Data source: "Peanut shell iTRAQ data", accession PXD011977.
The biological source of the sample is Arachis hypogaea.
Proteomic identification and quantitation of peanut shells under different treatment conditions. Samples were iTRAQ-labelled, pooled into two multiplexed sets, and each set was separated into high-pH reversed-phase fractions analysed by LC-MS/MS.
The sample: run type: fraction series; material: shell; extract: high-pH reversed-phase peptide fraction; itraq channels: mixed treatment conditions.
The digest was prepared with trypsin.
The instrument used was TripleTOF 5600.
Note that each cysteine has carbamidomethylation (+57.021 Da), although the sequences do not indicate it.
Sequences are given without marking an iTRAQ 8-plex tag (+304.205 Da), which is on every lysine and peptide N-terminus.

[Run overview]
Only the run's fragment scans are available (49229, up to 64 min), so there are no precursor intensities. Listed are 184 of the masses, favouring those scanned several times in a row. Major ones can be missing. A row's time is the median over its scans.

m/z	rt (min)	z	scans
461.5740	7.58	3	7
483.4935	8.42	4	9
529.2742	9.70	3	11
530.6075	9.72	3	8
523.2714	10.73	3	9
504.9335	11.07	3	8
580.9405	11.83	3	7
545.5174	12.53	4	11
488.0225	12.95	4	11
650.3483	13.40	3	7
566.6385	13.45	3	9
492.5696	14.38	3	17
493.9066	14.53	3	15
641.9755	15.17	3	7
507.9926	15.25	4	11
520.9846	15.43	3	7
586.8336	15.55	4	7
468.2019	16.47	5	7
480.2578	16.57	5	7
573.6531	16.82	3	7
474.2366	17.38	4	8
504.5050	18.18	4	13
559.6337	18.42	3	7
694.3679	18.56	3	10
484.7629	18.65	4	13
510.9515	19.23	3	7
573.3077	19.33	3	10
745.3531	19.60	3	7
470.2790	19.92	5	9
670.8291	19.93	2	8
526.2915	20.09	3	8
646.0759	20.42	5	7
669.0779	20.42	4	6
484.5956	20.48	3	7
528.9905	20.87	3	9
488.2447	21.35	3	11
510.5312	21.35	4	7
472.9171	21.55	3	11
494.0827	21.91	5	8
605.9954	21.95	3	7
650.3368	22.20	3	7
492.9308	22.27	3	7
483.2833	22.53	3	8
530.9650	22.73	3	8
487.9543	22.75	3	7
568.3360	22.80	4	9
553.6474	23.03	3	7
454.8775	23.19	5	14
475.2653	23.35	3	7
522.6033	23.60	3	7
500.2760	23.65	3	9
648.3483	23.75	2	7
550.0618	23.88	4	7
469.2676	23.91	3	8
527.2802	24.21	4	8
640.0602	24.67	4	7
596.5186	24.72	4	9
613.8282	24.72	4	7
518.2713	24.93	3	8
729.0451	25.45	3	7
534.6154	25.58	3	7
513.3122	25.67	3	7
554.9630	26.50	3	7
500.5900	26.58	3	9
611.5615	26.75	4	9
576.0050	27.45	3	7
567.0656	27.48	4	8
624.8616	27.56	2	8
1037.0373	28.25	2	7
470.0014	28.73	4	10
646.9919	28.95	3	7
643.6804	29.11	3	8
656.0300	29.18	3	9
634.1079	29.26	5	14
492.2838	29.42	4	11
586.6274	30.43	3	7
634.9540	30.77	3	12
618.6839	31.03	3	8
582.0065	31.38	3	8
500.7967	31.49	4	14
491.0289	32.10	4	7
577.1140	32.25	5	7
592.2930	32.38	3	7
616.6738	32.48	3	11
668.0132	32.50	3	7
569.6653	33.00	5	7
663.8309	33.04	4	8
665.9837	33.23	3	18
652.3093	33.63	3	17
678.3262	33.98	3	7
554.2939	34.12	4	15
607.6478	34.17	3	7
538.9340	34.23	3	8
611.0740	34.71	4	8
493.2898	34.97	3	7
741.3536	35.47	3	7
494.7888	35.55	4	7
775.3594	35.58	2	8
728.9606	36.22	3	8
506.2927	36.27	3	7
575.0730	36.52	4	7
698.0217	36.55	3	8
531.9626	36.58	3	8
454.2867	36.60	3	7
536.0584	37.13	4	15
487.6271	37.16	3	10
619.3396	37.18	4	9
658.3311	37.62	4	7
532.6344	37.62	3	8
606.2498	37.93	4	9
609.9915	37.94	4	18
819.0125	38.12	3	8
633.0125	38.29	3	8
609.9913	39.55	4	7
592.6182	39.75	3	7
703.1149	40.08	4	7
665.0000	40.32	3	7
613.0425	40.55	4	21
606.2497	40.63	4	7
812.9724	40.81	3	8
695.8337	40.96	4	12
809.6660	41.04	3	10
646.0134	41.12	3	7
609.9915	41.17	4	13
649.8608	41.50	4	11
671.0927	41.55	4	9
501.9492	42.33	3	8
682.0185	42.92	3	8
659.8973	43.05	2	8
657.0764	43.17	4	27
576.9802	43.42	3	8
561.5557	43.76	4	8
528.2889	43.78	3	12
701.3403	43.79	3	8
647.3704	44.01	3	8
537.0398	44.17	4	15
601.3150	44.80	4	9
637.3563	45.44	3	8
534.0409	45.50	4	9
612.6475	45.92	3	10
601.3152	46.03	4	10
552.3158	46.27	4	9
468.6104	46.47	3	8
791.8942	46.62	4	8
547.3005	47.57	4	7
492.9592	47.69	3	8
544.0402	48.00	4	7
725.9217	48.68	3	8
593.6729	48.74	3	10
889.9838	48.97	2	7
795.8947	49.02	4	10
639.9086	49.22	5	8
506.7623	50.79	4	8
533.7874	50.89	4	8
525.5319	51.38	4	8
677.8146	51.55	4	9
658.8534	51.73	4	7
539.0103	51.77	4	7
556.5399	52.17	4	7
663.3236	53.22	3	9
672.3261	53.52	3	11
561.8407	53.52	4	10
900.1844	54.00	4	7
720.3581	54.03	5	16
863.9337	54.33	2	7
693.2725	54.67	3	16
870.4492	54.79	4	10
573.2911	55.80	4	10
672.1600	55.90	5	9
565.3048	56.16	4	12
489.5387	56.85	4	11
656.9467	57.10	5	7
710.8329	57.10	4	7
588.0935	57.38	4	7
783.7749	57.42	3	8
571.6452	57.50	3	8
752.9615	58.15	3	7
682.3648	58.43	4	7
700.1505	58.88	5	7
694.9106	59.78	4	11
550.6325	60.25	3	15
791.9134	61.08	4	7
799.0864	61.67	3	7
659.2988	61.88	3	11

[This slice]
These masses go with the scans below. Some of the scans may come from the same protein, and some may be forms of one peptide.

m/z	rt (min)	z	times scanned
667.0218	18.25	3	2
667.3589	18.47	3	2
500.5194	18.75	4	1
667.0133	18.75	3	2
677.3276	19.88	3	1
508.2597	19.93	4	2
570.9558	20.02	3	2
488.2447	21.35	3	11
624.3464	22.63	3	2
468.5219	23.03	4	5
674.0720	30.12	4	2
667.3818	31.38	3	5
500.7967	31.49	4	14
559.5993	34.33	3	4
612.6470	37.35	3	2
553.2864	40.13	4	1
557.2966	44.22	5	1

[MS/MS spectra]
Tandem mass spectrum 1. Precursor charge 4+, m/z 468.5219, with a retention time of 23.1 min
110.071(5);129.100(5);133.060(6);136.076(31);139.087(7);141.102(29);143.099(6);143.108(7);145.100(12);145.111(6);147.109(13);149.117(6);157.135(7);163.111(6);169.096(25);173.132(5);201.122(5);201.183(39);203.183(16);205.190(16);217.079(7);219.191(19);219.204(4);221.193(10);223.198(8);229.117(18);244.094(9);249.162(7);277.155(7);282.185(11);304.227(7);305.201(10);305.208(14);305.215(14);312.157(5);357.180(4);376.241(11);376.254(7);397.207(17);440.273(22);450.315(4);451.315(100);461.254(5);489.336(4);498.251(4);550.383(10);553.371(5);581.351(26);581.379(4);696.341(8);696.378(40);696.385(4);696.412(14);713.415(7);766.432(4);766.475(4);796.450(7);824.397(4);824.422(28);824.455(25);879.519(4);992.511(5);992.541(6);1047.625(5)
Peak assignments: y1 +K at 451.315, y2 +V at 550.383, y4 +DT at 766.475, y5 +L at 879.519, y5++ at 440.273, y7 +PA at 1047.625, b2 +YL at 581.351, b3 +D at 696.385, b4 +Q at 824.455, b6 +PA at 992.541, a2 at 553.371, a4 at 796.450, PAL internal at 282.185, LDQ internal at 357.180, PALD internal at 397.207, PALDT internal at 498.251, Imm-Y at 136.076, cleaved tag at 305.208
Hits:
1) YLDQPALDTVK (very high, 99%)

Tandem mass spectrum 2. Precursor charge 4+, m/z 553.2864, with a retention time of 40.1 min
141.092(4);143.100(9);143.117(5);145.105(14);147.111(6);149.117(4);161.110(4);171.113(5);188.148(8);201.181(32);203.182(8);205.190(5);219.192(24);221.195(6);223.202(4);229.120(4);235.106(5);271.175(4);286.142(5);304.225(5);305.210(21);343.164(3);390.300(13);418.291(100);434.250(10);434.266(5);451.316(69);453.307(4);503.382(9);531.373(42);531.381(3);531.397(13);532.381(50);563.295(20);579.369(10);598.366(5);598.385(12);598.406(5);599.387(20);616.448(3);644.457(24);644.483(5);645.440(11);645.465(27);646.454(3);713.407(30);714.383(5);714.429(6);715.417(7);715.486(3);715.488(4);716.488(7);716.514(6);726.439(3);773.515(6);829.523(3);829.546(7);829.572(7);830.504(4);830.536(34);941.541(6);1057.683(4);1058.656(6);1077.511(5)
Peak assignments: y1 +K at 451.316, y3 +GA at 579.369, y4 +F at 726.439, b1 +E at 434.250, b2 +E at 563.295, b7 at 1077.511, cleaved tag at 305.210
Hits:
1) EEVGEDNFFLFGAK (high, 90%)
Probable second peptide in the scan: LILAGGLDFK/3 at m/z 552.34, with b2 at 531.373, y2 at 598.385, b3 at 644.457, y3 at 713.407, b4 at 715.488, b6 at 829.546

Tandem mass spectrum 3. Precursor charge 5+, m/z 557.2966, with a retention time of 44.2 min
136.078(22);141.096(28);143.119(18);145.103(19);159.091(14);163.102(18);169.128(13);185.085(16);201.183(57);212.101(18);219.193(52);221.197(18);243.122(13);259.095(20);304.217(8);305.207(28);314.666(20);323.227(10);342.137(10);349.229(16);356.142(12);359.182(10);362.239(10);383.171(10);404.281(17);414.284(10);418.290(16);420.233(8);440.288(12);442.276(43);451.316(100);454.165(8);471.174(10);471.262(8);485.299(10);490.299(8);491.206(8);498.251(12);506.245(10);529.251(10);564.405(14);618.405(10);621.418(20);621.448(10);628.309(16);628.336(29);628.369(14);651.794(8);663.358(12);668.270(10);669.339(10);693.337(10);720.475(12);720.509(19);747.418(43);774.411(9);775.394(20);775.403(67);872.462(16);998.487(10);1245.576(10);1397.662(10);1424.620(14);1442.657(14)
Peak assignments: y1 +K at 451.316, y2 +L at 564.405, y3 +G at 621.418, y4 +V at 720.475, b1 +H at 442.276, b3 +AD at 628.336, b3++ at 314.666, b4 +F at 775.403, b5 +P at 872.462, b9 at 1245.576, b10++ +G at 651.794, b7-H2O at 998.487, b11-H2O++ at 693.337, b12-H2O at 1442.657, a1 at 414.284, a2 at 485.299, PGSNN(deam) internal at 471.174, cleaved tag at 305.207
Hits:
1) HADFPGSNN(deam)GTGLFQTIVGLK (moderate, 75%)
2) HADFPGSN(deam)NGTGLFQTIVGLK (very low, 15%)

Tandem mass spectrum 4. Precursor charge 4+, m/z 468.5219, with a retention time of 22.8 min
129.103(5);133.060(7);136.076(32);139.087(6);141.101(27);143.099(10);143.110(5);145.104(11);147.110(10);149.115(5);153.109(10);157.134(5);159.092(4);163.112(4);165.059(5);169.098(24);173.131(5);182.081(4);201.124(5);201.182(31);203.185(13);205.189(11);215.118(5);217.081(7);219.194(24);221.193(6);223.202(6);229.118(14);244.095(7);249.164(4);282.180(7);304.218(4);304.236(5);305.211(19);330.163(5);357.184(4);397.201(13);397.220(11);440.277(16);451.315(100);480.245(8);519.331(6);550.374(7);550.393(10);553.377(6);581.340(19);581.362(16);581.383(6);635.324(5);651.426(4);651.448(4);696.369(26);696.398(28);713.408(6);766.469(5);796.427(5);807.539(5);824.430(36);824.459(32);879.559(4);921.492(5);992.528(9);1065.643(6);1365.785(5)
Same precursor as scan 1 and at about the same time. Recurring here: that scan's b2, b3, b4, b6, y1, y2, y4 and y5++.
Peak assignments: y1 +K at 451.315, y2 +V at 550.393, y3 +T at 651.426, y4 +D at 766.469, y5 +L at 879.559, y5++ at 440.277, b2 +YL at 581.362, b3 +D at 696.398, b4 +Q at 824.459, b5 +P at 921.492, b6 +A at 992.528, a2 at 553.377, PAL internal at 282.180, LDT internal at 330.163, LDQ internal at 357.184, Imm-Y at 136.076, cleaved tag at 305.211
Hits:
1) YLDQPALDTVK (very high, 99%)

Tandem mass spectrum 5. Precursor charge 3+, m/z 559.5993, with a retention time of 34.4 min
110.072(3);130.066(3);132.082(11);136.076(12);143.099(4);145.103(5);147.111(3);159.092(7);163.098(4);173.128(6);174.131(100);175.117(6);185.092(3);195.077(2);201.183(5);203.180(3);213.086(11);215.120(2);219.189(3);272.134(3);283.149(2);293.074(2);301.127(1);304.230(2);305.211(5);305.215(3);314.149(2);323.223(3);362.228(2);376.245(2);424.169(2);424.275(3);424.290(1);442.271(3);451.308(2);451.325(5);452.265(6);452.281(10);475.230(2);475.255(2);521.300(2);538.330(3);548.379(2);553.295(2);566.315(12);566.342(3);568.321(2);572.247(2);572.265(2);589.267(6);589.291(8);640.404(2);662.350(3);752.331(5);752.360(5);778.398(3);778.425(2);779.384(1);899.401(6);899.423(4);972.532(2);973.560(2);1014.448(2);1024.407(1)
Peak assignments: y1 +R at 175.117, y3 +WN at 475.230, y4 +N at 589.291, y5 +Y at 752.360, y6 +F at 899.423, y7 +D at 1014.448, b1 +F at 452.281, b2 +N at 566.315, b4 +PD at 778.398, y2-NH3 at 272.134, y4-NH3 at 572.265, a1 at 424.290, a2 at 538.330, Imm-Y at 136.076, Imm-W at 159.092, cleaved tag at 305.211
Hits:
1) FNPDFYNWNR (very high, 99%)

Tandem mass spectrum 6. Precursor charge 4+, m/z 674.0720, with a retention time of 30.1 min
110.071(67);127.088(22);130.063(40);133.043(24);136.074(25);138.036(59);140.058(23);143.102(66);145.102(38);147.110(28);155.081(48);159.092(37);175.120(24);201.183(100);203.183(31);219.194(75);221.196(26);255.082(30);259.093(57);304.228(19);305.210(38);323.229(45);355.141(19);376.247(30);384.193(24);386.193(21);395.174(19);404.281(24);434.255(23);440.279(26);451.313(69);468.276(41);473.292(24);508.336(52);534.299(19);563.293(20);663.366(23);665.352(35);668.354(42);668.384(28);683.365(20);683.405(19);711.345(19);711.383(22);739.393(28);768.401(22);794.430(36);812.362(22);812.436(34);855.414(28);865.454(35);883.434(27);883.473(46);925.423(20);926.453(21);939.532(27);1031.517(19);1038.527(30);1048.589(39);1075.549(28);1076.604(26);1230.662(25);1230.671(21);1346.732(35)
Peak assignments: y1 +K at 451.313, y2 +G at 508.336, y3 +C at 668.384, y4 +A at 739.393, b1 +Y at 468.276, b3 +GW at 711.383, b4 +T at 812.436, b5 +A at 883.473, b4-H2O at 794.430, b5-H2O at 865.454, a1 at 440.279, a3 at 683.365, PTGQ internal at 384.193, Imm-C(cam) at 133.043, Imm-Y at 136.074, Imm-W at 159.092, cleaved tag at 305.210
Hits:
1) YGWTAFCGPVGPTGQAACGK (high, 90%)

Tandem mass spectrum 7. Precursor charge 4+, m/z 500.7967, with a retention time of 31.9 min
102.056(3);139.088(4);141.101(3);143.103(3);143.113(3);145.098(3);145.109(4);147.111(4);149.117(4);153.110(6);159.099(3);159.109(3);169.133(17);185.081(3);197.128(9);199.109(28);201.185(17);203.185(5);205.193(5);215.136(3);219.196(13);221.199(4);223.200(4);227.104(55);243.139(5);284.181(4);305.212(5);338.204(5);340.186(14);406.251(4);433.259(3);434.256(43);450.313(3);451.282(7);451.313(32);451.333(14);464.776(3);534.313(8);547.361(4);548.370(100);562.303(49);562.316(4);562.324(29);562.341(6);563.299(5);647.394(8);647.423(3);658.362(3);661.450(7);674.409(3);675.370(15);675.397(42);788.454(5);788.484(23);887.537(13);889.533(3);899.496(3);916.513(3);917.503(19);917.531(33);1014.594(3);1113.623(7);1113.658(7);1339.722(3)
Peak assignments: y1 +K at 451.313, y2 +P at 548.370, y3 +L at 661.450, y5 +PE at 887.537, b1 +E at 434.256, b2 +Q at 562.316, b3 +L at 675.397, b4 +L at 788.484, b5 +E at 917.531, b6 +P at 1014.594, b7 +V at 1113.658, b9 +PE at 1339.722, b3-NH3 at 658.362, b5-H2O at 899.496, a1 at 406.251, a2 at 534.313, a3 at 647.394, a5 at 889.533, PV-CO internal at 169.133, PV internal at 197.128, EP-CO internal at 199.109, EP internal at 227.104, LEP internal at 340.186, Imm-E at 102.056, cleaved tag at 305.212
Hits:
1) EQLLEPVPELPK (very high, 99%)

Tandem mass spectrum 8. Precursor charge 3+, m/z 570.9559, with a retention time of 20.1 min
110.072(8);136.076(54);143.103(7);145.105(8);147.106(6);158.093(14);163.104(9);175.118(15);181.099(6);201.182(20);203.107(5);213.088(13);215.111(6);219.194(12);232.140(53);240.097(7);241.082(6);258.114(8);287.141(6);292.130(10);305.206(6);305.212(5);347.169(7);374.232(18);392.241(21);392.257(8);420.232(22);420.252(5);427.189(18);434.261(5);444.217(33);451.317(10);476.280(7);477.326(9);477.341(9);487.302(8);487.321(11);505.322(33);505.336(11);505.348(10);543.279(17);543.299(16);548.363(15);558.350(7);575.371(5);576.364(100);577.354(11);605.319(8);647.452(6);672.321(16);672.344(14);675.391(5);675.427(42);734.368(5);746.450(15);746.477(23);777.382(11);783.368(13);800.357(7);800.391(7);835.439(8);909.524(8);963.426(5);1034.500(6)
Peak assignments: y1 +R at 175.118, y4 +TVT at 476.280, y5 +E at 605.319, y6 +E at 734.368, y7 +T at 835.439, b1 +D at 420.232, b4 +IED at 777.382, y1-NH3 at 158.093, a1 at 392.241, a2 at 505.322, cleaved tag at 305.212
Hits:
1) DIEDVTEETVTR (very high, 99%)
Probable second peptide in the scan: SLAVAYQEVPDGR/3 at m/z 570.30, with y2 at 232.140, y3 at 347.169, y4 at 444.217, y5 at 543.279, b3 at 576.364, y6 at 672.321, b4 at 675.427, b5 at 746.477, y7 at 800.391, b6 at 909.524

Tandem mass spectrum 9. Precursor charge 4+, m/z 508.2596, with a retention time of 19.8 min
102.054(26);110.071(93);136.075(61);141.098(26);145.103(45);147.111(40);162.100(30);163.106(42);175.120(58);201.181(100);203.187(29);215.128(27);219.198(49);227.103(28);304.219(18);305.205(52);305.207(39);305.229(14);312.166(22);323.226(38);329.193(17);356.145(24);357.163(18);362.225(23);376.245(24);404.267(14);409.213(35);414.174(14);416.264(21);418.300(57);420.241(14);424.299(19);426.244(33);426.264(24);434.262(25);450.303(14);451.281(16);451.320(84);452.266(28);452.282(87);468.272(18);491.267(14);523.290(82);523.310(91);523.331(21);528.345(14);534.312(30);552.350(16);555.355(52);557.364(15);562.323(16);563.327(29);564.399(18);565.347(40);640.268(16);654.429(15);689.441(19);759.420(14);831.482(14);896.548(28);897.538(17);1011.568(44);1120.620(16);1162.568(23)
Peak assignments: y1 +R at 175.120, y3 +PG at 329.193, y4 +P at 426.244, y5 +P at 523.290, y10 at 1162.568, b1 +F at 452.282, y3-NH3 at 312.166, y4-NH3 at 409.213, EPE internal at 356.145, EFH internal at 414.174, PEEFH internal at 640.268, Imm-E at 102.054, Imm-H at 110.071
Hits:
1) FISSEPEEFHPPPGR (very high, 99%)

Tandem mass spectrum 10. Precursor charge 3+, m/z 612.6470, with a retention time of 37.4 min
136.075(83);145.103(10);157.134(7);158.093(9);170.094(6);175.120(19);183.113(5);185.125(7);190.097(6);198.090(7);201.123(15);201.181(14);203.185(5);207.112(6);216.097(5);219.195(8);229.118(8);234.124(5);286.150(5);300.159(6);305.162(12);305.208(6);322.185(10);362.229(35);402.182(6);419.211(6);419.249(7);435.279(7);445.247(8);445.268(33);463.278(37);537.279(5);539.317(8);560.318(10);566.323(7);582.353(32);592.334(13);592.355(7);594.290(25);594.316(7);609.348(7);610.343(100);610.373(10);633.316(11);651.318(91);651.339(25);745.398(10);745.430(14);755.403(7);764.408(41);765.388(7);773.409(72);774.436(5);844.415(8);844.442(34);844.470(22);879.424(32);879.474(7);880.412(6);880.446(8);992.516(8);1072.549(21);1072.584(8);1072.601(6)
Peak assignments: y1 +R at 175.120, y2 +F at 322.185, y4 +TN at 537.279, y5 +G at 594.290, y6 +G at 651.318, y7 +L at 764.408, y8 +D at 879.424, y9 +L at 992.516, b1 +G at 362.229, b2 +T at 463.278, b3 +F at 610.343, b4 +Y at 773.409, b5 +A at 844.442, b7 +LD at 1072.549, y1-NH3 at 158.093, y2-NH3 at 305.162, y3-NH3 at 419.211, y6-H2O at 633.316, b2-H2O at 445.268, b3-H2O at 592.334, b4-H2O at 755.403, a2 at 435.279, a3 at 582.353, AL-CO internal at 157.134, AL internal at 185.125, TN-H2O internal at 198.090, LD-CO internal at 201.123, TN internal at 216.097, LD internal at 229.118, Imm-Y at 136.075, cleaved tag at 305.208
Hits:
1) GTFYALDLGGTNFR (very high, 99%)

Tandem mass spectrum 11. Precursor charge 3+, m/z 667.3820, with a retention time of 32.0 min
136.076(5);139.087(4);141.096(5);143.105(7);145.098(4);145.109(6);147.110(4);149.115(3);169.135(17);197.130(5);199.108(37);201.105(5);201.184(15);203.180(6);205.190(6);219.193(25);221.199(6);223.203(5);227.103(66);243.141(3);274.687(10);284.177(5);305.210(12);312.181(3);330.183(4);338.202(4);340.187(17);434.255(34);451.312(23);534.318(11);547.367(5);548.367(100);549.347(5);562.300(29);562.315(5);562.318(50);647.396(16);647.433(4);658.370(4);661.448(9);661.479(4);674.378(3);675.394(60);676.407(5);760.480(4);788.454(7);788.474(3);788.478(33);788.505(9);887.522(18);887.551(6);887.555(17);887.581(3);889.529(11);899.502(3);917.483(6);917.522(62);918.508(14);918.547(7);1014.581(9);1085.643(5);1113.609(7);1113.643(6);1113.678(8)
The same neutral mass as scan 7, in a different charge state and at about the same time. Recurring here: scan 7's b4, b5, b6, b7, y1, y2, y3 and y5.
Peak assignments: y1 +K at 451.312, y2 +P at 548.367, y2++ at 274.687, y3 +L at 661.448, y5 +PE at 887.551, b1 +E at 434.255, b2 +Q at 562.315, b3 +L at 675.394, b4 +L at 788.478, b5 +E at 917.522, b6 +P at 1014.581, b7 +V at 1113.643, b3-NH3 at 658.370, b5-H2O at 899.502, a2 at 534.318, a3 at 647.396, a4 at 760.480, a5 at 889.529, a7 at 1085.643, PV-CO internal at 169.135, PV internal at 197.130, EP-CO internal at 199.108, EP internal at 227.103, LEP internal at 340.187, cleaved tag at 305.210, b3 isotope at 676.407
Hits:
1) EQLLEPVPELPK (very high, 99%)

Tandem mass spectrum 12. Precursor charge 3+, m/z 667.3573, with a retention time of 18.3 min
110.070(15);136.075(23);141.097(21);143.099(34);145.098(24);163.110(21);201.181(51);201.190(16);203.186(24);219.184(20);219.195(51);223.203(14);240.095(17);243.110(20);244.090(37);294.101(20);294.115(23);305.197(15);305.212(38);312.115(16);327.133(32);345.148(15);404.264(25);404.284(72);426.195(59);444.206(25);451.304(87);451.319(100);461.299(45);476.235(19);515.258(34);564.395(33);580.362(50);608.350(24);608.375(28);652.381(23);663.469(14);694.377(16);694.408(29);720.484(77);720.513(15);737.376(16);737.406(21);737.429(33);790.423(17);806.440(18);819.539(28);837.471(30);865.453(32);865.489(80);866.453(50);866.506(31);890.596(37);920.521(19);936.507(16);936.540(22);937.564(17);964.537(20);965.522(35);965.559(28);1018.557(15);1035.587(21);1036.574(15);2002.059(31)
Peak assignments: y1 +K at 451.319, y2 +E at 580.362, y3 +N at 694.408, y5 +NQ at 936.507, y6 +V at 1035.587, b1 +V at 404.284, b2 +G at 461.299, b3 +F at 608.375, b4 +E at 737.406, b5 +Q at 865.489, b6 +V at 964.537, y6-NH3 at 1018.557, a5 at 837.471, a6 at 936.540, cleaved tag at 305.212, b5 isotope at 866.506, y6 isotope at 1036.574
Hits:
1) VGFEQVVNQNEK picked at isotope +1 (moderate, 65%)
2) VGFEQ(deam)VVNQNEK (very low, 25%)

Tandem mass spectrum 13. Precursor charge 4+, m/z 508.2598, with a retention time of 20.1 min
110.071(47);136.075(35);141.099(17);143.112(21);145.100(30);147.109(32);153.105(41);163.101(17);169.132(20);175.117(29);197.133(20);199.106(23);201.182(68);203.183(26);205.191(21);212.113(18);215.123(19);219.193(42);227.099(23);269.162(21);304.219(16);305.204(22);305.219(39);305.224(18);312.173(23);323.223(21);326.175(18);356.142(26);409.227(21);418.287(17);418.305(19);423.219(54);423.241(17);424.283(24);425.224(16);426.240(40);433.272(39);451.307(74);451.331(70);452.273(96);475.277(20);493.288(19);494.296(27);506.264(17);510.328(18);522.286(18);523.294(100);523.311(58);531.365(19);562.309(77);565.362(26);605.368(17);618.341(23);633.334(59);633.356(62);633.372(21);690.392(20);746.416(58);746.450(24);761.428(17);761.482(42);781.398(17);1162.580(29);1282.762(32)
Same precursor as scan 9 and at about the same time. Recurring here: scan 9's b1, y1, y4, y5 and y10.
Peak assignments: y1 +R at 175.117, y4 +PPG at 426.240, y5 +P at 523.294, y10 at 1162.580, b1 +F at 452.273, b2 +I at 565.362, y3-NH3 at 312.173, y4-NH3 at 409.227, y5-NH3 at 506.264, a1 at 424.283, EPE internal at 356.142, Imm-H at 110.071
Hits:
1) FISSEPEEFHPPPGR (high, 90%)

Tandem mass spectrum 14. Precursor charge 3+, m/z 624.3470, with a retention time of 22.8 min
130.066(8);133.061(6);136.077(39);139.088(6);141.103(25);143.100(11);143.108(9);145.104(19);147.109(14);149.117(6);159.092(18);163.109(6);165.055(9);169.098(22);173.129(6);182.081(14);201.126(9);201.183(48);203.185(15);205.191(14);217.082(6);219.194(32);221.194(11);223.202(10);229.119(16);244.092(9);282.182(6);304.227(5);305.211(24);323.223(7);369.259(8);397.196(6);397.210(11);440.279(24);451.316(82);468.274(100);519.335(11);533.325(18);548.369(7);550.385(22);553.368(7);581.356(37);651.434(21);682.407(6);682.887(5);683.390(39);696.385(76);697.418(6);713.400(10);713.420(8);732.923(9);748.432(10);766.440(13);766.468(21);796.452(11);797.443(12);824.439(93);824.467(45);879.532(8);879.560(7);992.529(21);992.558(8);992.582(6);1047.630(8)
The same neutral mass as scan 1, in a different charge state and at about the same time. Shared peaks include that scan's b4, b6, y1, y2, y4, y5, y5++ and y7.
Peak assignments: y1 +K at 451.316, y2 +V at 550.385, y3 +T at 651.434, y4 +D at 766.468, y5 +L at 879.532, y5++ at 440.279, y7 +PA at 1047.630, b1 +Y at 468.274, b2 +L at 581.356, b3 +D at 696.385, b4 +Q at 824.439, b6 +PA at 992.529, a2 at 553.368, a4 at 796.452, PA-CO internal at 141.103, PA internal at 169.098, TV-CO internal at 173.129, TV internal at 201.126, DT internal at 217.082, LD internal at 229.119, DQ internal at 244.092, PAL internal at 282.182, PALD internal at 397.210, Imm-Y at 136.077, cleaved tag at 305.211
Hits:
1) YLDQPALDTVK (very high, 99%)

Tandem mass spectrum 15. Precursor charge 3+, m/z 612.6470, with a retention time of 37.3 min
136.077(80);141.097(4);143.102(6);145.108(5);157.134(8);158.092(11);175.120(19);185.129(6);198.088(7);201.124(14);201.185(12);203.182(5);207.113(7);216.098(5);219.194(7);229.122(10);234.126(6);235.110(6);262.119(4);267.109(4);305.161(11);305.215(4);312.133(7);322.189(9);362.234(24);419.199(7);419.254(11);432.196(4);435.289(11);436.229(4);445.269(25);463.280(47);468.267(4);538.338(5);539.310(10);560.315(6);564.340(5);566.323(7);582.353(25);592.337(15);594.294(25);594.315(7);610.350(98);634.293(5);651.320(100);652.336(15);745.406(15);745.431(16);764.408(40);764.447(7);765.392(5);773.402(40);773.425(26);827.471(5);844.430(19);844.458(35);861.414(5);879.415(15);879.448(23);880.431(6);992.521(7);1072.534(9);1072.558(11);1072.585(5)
The same precursor as scan 10 and at about the same time. The peaks in common include scan 10's b5, b7, y1, y2, y5, y6, y7 and y9.
Peak assignments: y1 +R at 175.120, y2 +F at 322.189, y3 +N at 436.229, y5 +GT at 594.294, y6 +G at 651.320, y7 +L at 764.408, y8 +D at 879.448, y9 +L at 992.521, b1 +G at 362.234, b2 +T at 463.280, b3 +F at 610.350, b4 +Y at 773.402, b5 +A at 844.458, b7 +LD at 1072.558, y1-NH3 at 158.092, y2-NH3 at 305.161, y3-NH3 at 419.199, y6-NH3 at 634.293, y8-H2O at 861.414, b2-H2O at 445.269, b3-H2O at 592.337, a2 at 435.289, a3 at 582.353, AL-CO internal at 157.134, AL internal at 185.129, TN-H2O internal at 198.088, LD-CO internal at 201.124, YA-CO internal at 207.113, TN internal at 216.098, LD internal at 229.122, NF-CO internal at 234.126, YA internal at 235.110, NF internal at 262.119, Imm-Y at 136.077, cleaved tag at 305.215
Hits:
1) GTFYALDLGGTNFR (very high, 99%)

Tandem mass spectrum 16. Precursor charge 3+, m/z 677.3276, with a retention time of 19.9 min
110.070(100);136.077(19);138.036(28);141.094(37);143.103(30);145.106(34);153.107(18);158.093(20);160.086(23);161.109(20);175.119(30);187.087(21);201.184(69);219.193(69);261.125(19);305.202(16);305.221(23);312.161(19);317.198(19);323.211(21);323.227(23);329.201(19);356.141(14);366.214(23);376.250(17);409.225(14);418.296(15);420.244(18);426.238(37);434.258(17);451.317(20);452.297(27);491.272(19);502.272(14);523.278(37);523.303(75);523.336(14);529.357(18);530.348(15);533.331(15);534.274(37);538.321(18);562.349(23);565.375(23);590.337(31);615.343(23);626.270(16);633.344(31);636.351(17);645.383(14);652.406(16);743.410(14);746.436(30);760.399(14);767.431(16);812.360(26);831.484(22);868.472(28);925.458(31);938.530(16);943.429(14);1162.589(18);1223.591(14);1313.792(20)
The same neutral mass as scan 9, at another charge and at about the same time. Recurring here: that scan's y1, y3, y4 and y10.
Peak assignments: y1 +R at 175.119, y3 +PG at 329.201, y4 +P at 426.238, y5 +P at 523.303, y10 at 1162.589, b1 +F at 452.297, b2 +I at 565.375, b3 +S at 652.406, b5 +SE at 868.472, b8 +PEE at 1223.591, y1-NH3 at 158.093, y3-NH3 at 312.161, y4-NH3 at 409.225, Imm-H at 110.070, cleaved tag at 305.221
Hits:
1) FISSEPEEFHPPPGR (very high, 99%)

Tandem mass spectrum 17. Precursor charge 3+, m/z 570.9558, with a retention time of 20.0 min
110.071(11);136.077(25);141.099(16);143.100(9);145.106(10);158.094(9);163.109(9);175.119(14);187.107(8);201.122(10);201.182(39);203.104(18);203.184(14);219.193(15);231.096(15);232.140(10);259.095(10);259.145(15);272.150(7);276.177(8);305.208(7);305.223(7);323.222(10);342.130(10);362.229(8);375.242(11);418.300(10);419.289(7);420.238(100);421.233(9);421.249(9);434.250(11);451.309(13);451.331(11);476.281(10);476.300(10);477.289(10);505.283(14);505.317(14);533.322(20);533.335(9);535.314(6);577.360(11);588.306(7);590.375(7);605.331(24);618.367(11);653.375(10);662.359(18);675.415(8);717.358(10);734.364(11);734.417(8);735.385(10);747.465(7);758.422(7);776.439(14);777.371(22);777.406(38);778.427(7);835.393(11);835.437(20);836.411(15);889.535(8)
The same precursor as scan 8 and at about the same time. Recurring here: that scan's b1, y1, y4, y5, y6 and y7.
Peak assignments: y1 +R at 175.119, y2 +T at 276.177, y3 +V at 375.242, y4 +T at 476.281, y5 +E at 605.331, y6 +E at 734.364, y7 +T at 835.437, b1 +D at 420.238, b2 +I at 533.322, b3 +E at 662.359, b4 +D at 777.406, y1-NH3 at 158.094, y2-NH3 at 259.145, y5-NH3 at 588.306, y6-NH3 at 717.358, a2 at 505.317, cleaved tag at 305.208
Hits:
1) DIEDVTEETVTR (very high, 99%)
Probable second peptide in the scan: EAITGIVADSK/3 at m/z 571.33, with b3 at 618.367, y3 at 653.375, b5 at 776.439, b6 at 889.535

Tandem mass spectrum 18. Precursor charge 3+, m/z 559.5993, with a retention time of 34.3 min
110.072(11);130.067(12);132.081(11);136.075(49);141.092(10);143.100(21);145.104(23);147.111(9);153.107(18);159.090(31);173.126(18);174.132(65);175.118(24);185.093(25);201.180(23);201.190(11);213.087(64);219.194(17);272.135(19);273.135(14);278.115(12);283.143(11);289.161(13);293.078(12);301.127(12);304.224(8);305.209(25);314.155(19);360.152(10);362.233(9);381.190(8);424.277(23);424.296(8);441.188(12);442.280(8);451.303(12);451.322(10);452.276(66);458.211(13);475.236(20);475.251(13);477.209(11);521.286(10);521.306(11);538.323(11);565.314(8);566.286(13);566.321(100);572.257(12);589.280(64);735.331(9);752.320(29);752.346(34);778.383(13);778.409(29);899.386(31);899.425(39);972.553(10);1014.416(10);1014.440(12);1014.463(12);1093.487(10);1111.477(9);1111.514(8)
The same precursor as scan 5 and at about the same time. Recurring here: that scan's b2, b4, y1, y3, y4, y5, y6 and y7.
Peak assignments: y1 +R at 175.118, y2 +N at 289.161, y3 +W at 475.236, y4 +N at 589.280, y5 +Y at 752.346, y6 +F at 899.425, y7 +D at 1014.440, y8 +P at 1111.514, b1 +F at 452.276, b2 +N at 566.321, b4 +PD at 778.409, y2-NH3 at 272.135, y3-NH3 at 458.211, y4-NH3 at 572.257, y5-NH3 at 735.331, y8-H2O at 1093.487, a1 at 424.277, a2 at 538.323, PD-CO internal at 185.093, PD internal at 213.087, NW-CO internal at 273.135, YN internal at 278.115, NW internal at 301.127, PDF internal at 360.152, Imm-Y at 136.075, Imm-W at 159.090, cleaved tag at 305.209
Hits:
1) FNPDFYNWNR (very high, 99%)

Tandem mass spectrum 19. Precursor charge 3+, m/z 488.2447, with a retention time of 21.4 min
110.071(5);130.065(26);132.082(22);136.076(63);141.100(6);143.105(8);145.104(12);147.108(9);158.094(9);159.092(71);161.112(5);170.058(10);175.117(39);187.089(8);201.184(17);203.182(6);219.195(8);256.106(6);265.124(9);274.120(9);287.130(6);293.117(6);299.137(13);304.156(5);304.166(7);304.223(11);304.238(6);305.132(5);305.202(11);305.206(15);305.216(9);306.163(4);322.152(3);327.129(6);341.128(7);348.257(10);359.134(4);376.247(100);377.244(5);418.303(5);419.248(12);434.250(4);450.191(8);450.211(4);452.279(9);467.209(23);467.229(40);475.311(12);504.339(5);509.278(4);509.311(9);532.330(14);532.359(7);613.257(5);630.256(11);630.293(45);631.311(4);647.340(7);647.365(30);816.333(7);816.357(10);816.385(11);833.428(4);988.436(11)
Peak assignments: y1 +R at 175.117, y2 +E at 304.166, y3 +Y at 467.229, y4 +Y at 630.293, y5 +W at 816.357, y7 +GD at 988.436, b1 +A at 376.247, b2 +V at 475.311, b3 +G at 532.330, b4 +D at 647.365, b5 +W at 833.428, y1-NH3 at 158.094, y2-NH3 at 287.130, y3-NH3 at 450.191, y4-NH3 at 613.257, a1 at 348.257, a3 at 504.339, YE internal at 293.117, YY-CO internal at 299.137, YY internal at 327.129, GDW internal at 359.134, Imm-Y at 136.076, Imm-W at 159.092, cleaved tag at 305.206, b1 isotope at 377.244
Hits:
1) AVGDWYYER (very high, 99%)

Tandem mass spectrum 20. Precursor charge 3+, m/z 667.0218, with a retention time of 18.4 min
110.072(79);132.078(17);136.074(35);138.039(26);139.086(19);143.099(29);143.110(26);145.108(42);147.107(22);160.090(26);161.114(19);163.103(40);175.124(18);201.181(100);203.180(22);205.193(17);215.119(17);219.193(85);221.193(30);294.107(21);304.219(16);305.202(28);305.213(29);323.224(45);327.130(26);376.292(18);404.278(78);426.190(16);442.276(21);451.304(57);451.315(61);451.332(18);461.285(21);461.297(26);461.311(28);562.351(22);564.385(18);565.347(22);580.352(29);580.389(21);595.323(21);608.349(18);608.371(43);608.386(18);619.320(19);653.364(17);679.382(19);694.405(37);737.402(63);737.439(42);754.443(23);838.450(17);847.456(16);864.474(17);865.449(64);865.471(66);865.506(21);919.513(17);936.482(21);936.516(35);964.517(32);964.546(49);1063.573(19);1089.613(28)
Peak assignments: y1 +K at 451.315, y2 +E at 580.352, y3 +N at 694.405, y5 +NQ at 936.516, b1 +V at 404.278, b2 +G at 461.297, b3 +F at 608.371, b4 +E at 737.402, b5 +Q at 865.471, b6 +V at 964.546, b7 +V at 1063.573, y2-H2O at 562.351, y5-NH3 at 919.513, b5-H2O at 847.456, a1 at 376.292, a3 at 580.389, cleaved tag at 305.213
Hits:
1) VGFEQVVNQNEK (very high, 99%)

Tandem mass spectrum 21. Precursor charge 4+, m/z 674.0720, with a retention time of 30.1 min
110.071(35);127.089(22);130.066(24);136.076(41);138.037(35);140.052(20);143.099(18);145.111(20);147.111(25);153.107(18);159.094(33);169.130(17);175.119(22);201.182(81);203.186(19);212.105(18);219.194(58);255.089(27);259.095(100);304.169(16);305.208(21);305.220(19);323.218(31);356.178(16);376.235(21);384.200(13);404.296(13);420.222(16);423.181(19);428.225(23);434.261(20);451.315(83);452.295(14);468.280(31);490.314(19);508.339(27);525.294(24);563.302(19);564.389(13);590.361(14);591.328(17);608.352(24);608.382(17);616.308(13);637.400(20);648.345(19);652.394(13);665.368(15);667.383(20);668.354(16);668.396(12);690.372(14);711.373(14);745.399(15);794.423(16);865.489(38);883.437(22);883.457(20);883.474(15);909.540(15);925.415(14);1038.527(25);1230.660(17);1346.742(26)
The same precursor as scan 6 and at about the same time. Recurring here: that scan's b1, b3, b5, y1 and y2.
Peak assignments: y1 +K at 451.315, y2 +G at 508.339, b1 +Y at 468.280, b2 +G at 525.294, b3 +W at 711.373, b5 +TA at 883.457, Imm-Y at 136.076, Imm-W at 159.094, cleaved tag at 305.208
Hits:
1) YGWTAFCGPVGPTGQAACGK (high, 90%)

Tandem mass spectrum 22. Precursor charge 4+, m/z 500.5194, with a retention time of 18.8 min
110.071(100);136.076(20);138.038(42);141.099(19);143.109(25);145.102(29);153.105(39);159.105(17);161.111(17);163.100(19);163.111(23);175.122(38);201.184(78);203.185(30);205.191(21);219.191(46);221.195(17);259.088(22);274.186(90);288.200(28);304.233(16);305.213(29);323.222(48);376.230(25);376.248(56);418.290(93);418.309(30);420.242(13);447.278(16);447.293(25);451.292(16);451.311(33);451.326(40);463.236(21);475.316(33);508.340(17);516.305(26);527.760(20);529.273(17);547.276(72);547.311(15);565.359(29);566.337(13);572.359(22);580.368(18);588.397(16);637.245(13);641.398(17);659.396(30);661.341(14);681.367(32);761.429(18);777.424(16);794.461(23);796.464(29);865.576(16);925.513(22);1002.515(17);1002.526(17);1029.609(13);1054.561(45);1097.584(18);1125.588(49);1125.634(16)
Peak assignments: y1 +R at 175.122, y2 +V at 274.186, y5 +GTD at 547.276, y7 +TI at 761.429, b1 +L at 418.290, b3 +PG at 572.359, b4 +S at 659.396, b5 +H at 796.464, b6 +E at 925.513, b7 +E at 1054.561, b7++ at 527.760, b8 +A at 1125.588, y5-H2O at 529.273, b4-H2O at 641.398, b10-H2O++ at 661.341, a8 at 1097.584, Imm-H at 110.071, cleaved tag at 305.213
Hits:
1) LPGSHEEALTIGTDVR (very high, 99%)

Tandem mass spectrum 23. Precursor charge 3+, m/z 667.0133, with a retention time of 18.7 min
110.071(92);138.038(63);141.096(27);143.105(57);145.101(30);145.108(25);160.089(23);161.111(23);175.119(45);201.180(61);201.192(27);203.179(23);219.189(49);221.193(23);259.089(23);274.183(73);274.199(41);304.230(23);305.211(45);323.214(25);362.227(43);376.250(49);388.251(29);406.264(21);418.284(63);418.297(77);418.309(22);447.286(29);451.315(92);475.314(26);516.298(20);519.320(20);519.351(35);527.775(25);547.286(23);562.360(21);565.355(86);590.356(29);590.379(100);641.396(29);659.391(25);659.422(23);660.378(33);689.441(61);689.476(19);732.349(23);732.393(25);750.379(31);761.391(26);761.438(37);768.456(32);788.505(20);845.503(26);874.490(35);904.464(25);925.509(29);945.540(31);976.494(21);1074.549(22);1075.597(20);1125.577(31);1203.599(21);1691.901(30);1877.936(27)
Same neutral mass as scan 22, in a different charge state and at about the same time. Shared peaks include that scan's b1, b4, b6, b8, y1, y2, y5 and y7.
Peak assignments: y1 +R at 175.119, y2 +V at 274.183, y5 +GTD at 547.286, y6 +I at 660.378, y7 +T at 761.438, y8 +L at 874.490, y9 +A at 945.540, y10 +E at 1074.549, y11 +E at 1203.599, b1 +L at 418.297, b4 +PGS at 659.391, b6 +HE at 925.509, b7++ +E at 527.775, b8 +A at 1125.577, b4-H2O at 641.396, Imm-H at 110.071, cleaved tag at 305.211
Hits:
1) LPGSHEEALTIGTDVR (very high, 99%)

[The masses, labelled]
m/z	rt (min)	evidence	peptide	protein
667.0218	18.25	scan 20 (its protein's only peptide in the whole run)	VGFEQVVNQNEK	AB hydrolase-1 domain-containing protein (A0A444ZMU5) (rests on one peptide)
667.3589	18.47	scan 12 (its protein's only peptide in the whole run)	VGFEQVVNQNEK picked at isotope +1 (uncertain)	AB hydrolase-1 domain-containing protein (A0A444ZMU5) (rests on one peptide)
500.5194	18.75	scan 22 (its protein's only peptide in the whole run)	LPGSHEEALTIGTDVR	phyB (rests on one peptide)
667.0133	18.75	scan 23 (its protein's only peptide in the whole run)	LPGSHEEALTIGTDVR	phyB (rests on one peptide)
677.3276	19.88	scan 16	FISSEPEEFHPPPGR	Phosphotransferase (A0A444YZK1)
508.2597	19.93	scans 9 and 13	FISSEPEEFHPPPGR	Phosphotransferase (A0A444YZK1)
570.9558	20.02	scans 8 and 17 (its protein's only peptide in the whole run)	DIEDVTEETVTR	Terpene cyclase/mutase family member (A0A444X1S1) (rests on one peptide)
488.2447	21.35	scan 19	AVGDWYYER	Pectin acetylesterase (A0A445ETU5)
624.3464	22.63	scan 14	YLDQPALDTVK	Guanosine nucleotide diphosphate dissociation inhibitor (A0A445DN92)
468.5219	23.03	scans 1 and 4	YLDQPALDTVK	Guanosine nucleotide diphosphate dissociation inhibitor (A0A445DN92)
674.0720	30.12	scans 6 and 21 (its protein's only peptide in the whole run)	YGWTAFCGPVGPTGQAACGK	Barwin domain-containing protein (A0A444YKJ5) (rests on one peptide)
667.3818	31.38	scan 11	EQLLEPVPELPK	Alpha-1,4 glucan phosphorylase (A0A445B2U3)
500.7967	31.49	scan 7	EQLLEPVPELPK	Alpha-1,4 glucan phosphorylase (A0A445B2U3)
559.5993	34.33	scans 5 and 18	FNPDFYNWNR	Pectin acetylesterase (A0A445ETU5)
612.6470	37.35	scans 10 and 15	GTFYALDLGGTNFR	Phosphotransferase (A0A444YZK1)
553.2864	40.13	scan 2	EEVGEDNFFLFGAK	Alpha-1,4 glucan phosphorylase (A0A445B2U3)
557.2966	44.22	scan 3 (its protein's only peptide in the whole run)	HADFPGSNN(deam)GTGLFQTIVGLK (uncertain)	Phosphoribulokinase (A0A444WVJ5) (rests on one peptide)

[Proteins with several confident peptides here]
- Scans 2, 7 and 11: 2 peptides of Alpha-1,4 glucan phosphorylase (Ahy_A10g047551, A0A445B2U3). These scans cover residues 568-579 and 848-861 of its 981 residues.
- Scans 5, 18 and 19: 2 peptides of Pectin acetylesterase (Ahy_A01g003776, A0A445ETU5). These scans cover residues 177-186 and 430-438 of its 466 residues.
- Scans 9, 10, 13, 15 and 16: 2 peptides of Phosphotransferase (Ahy_B05g074721, A0A444YZK1). These scans cover residues 93-106 and 152-166 of its 496 residues.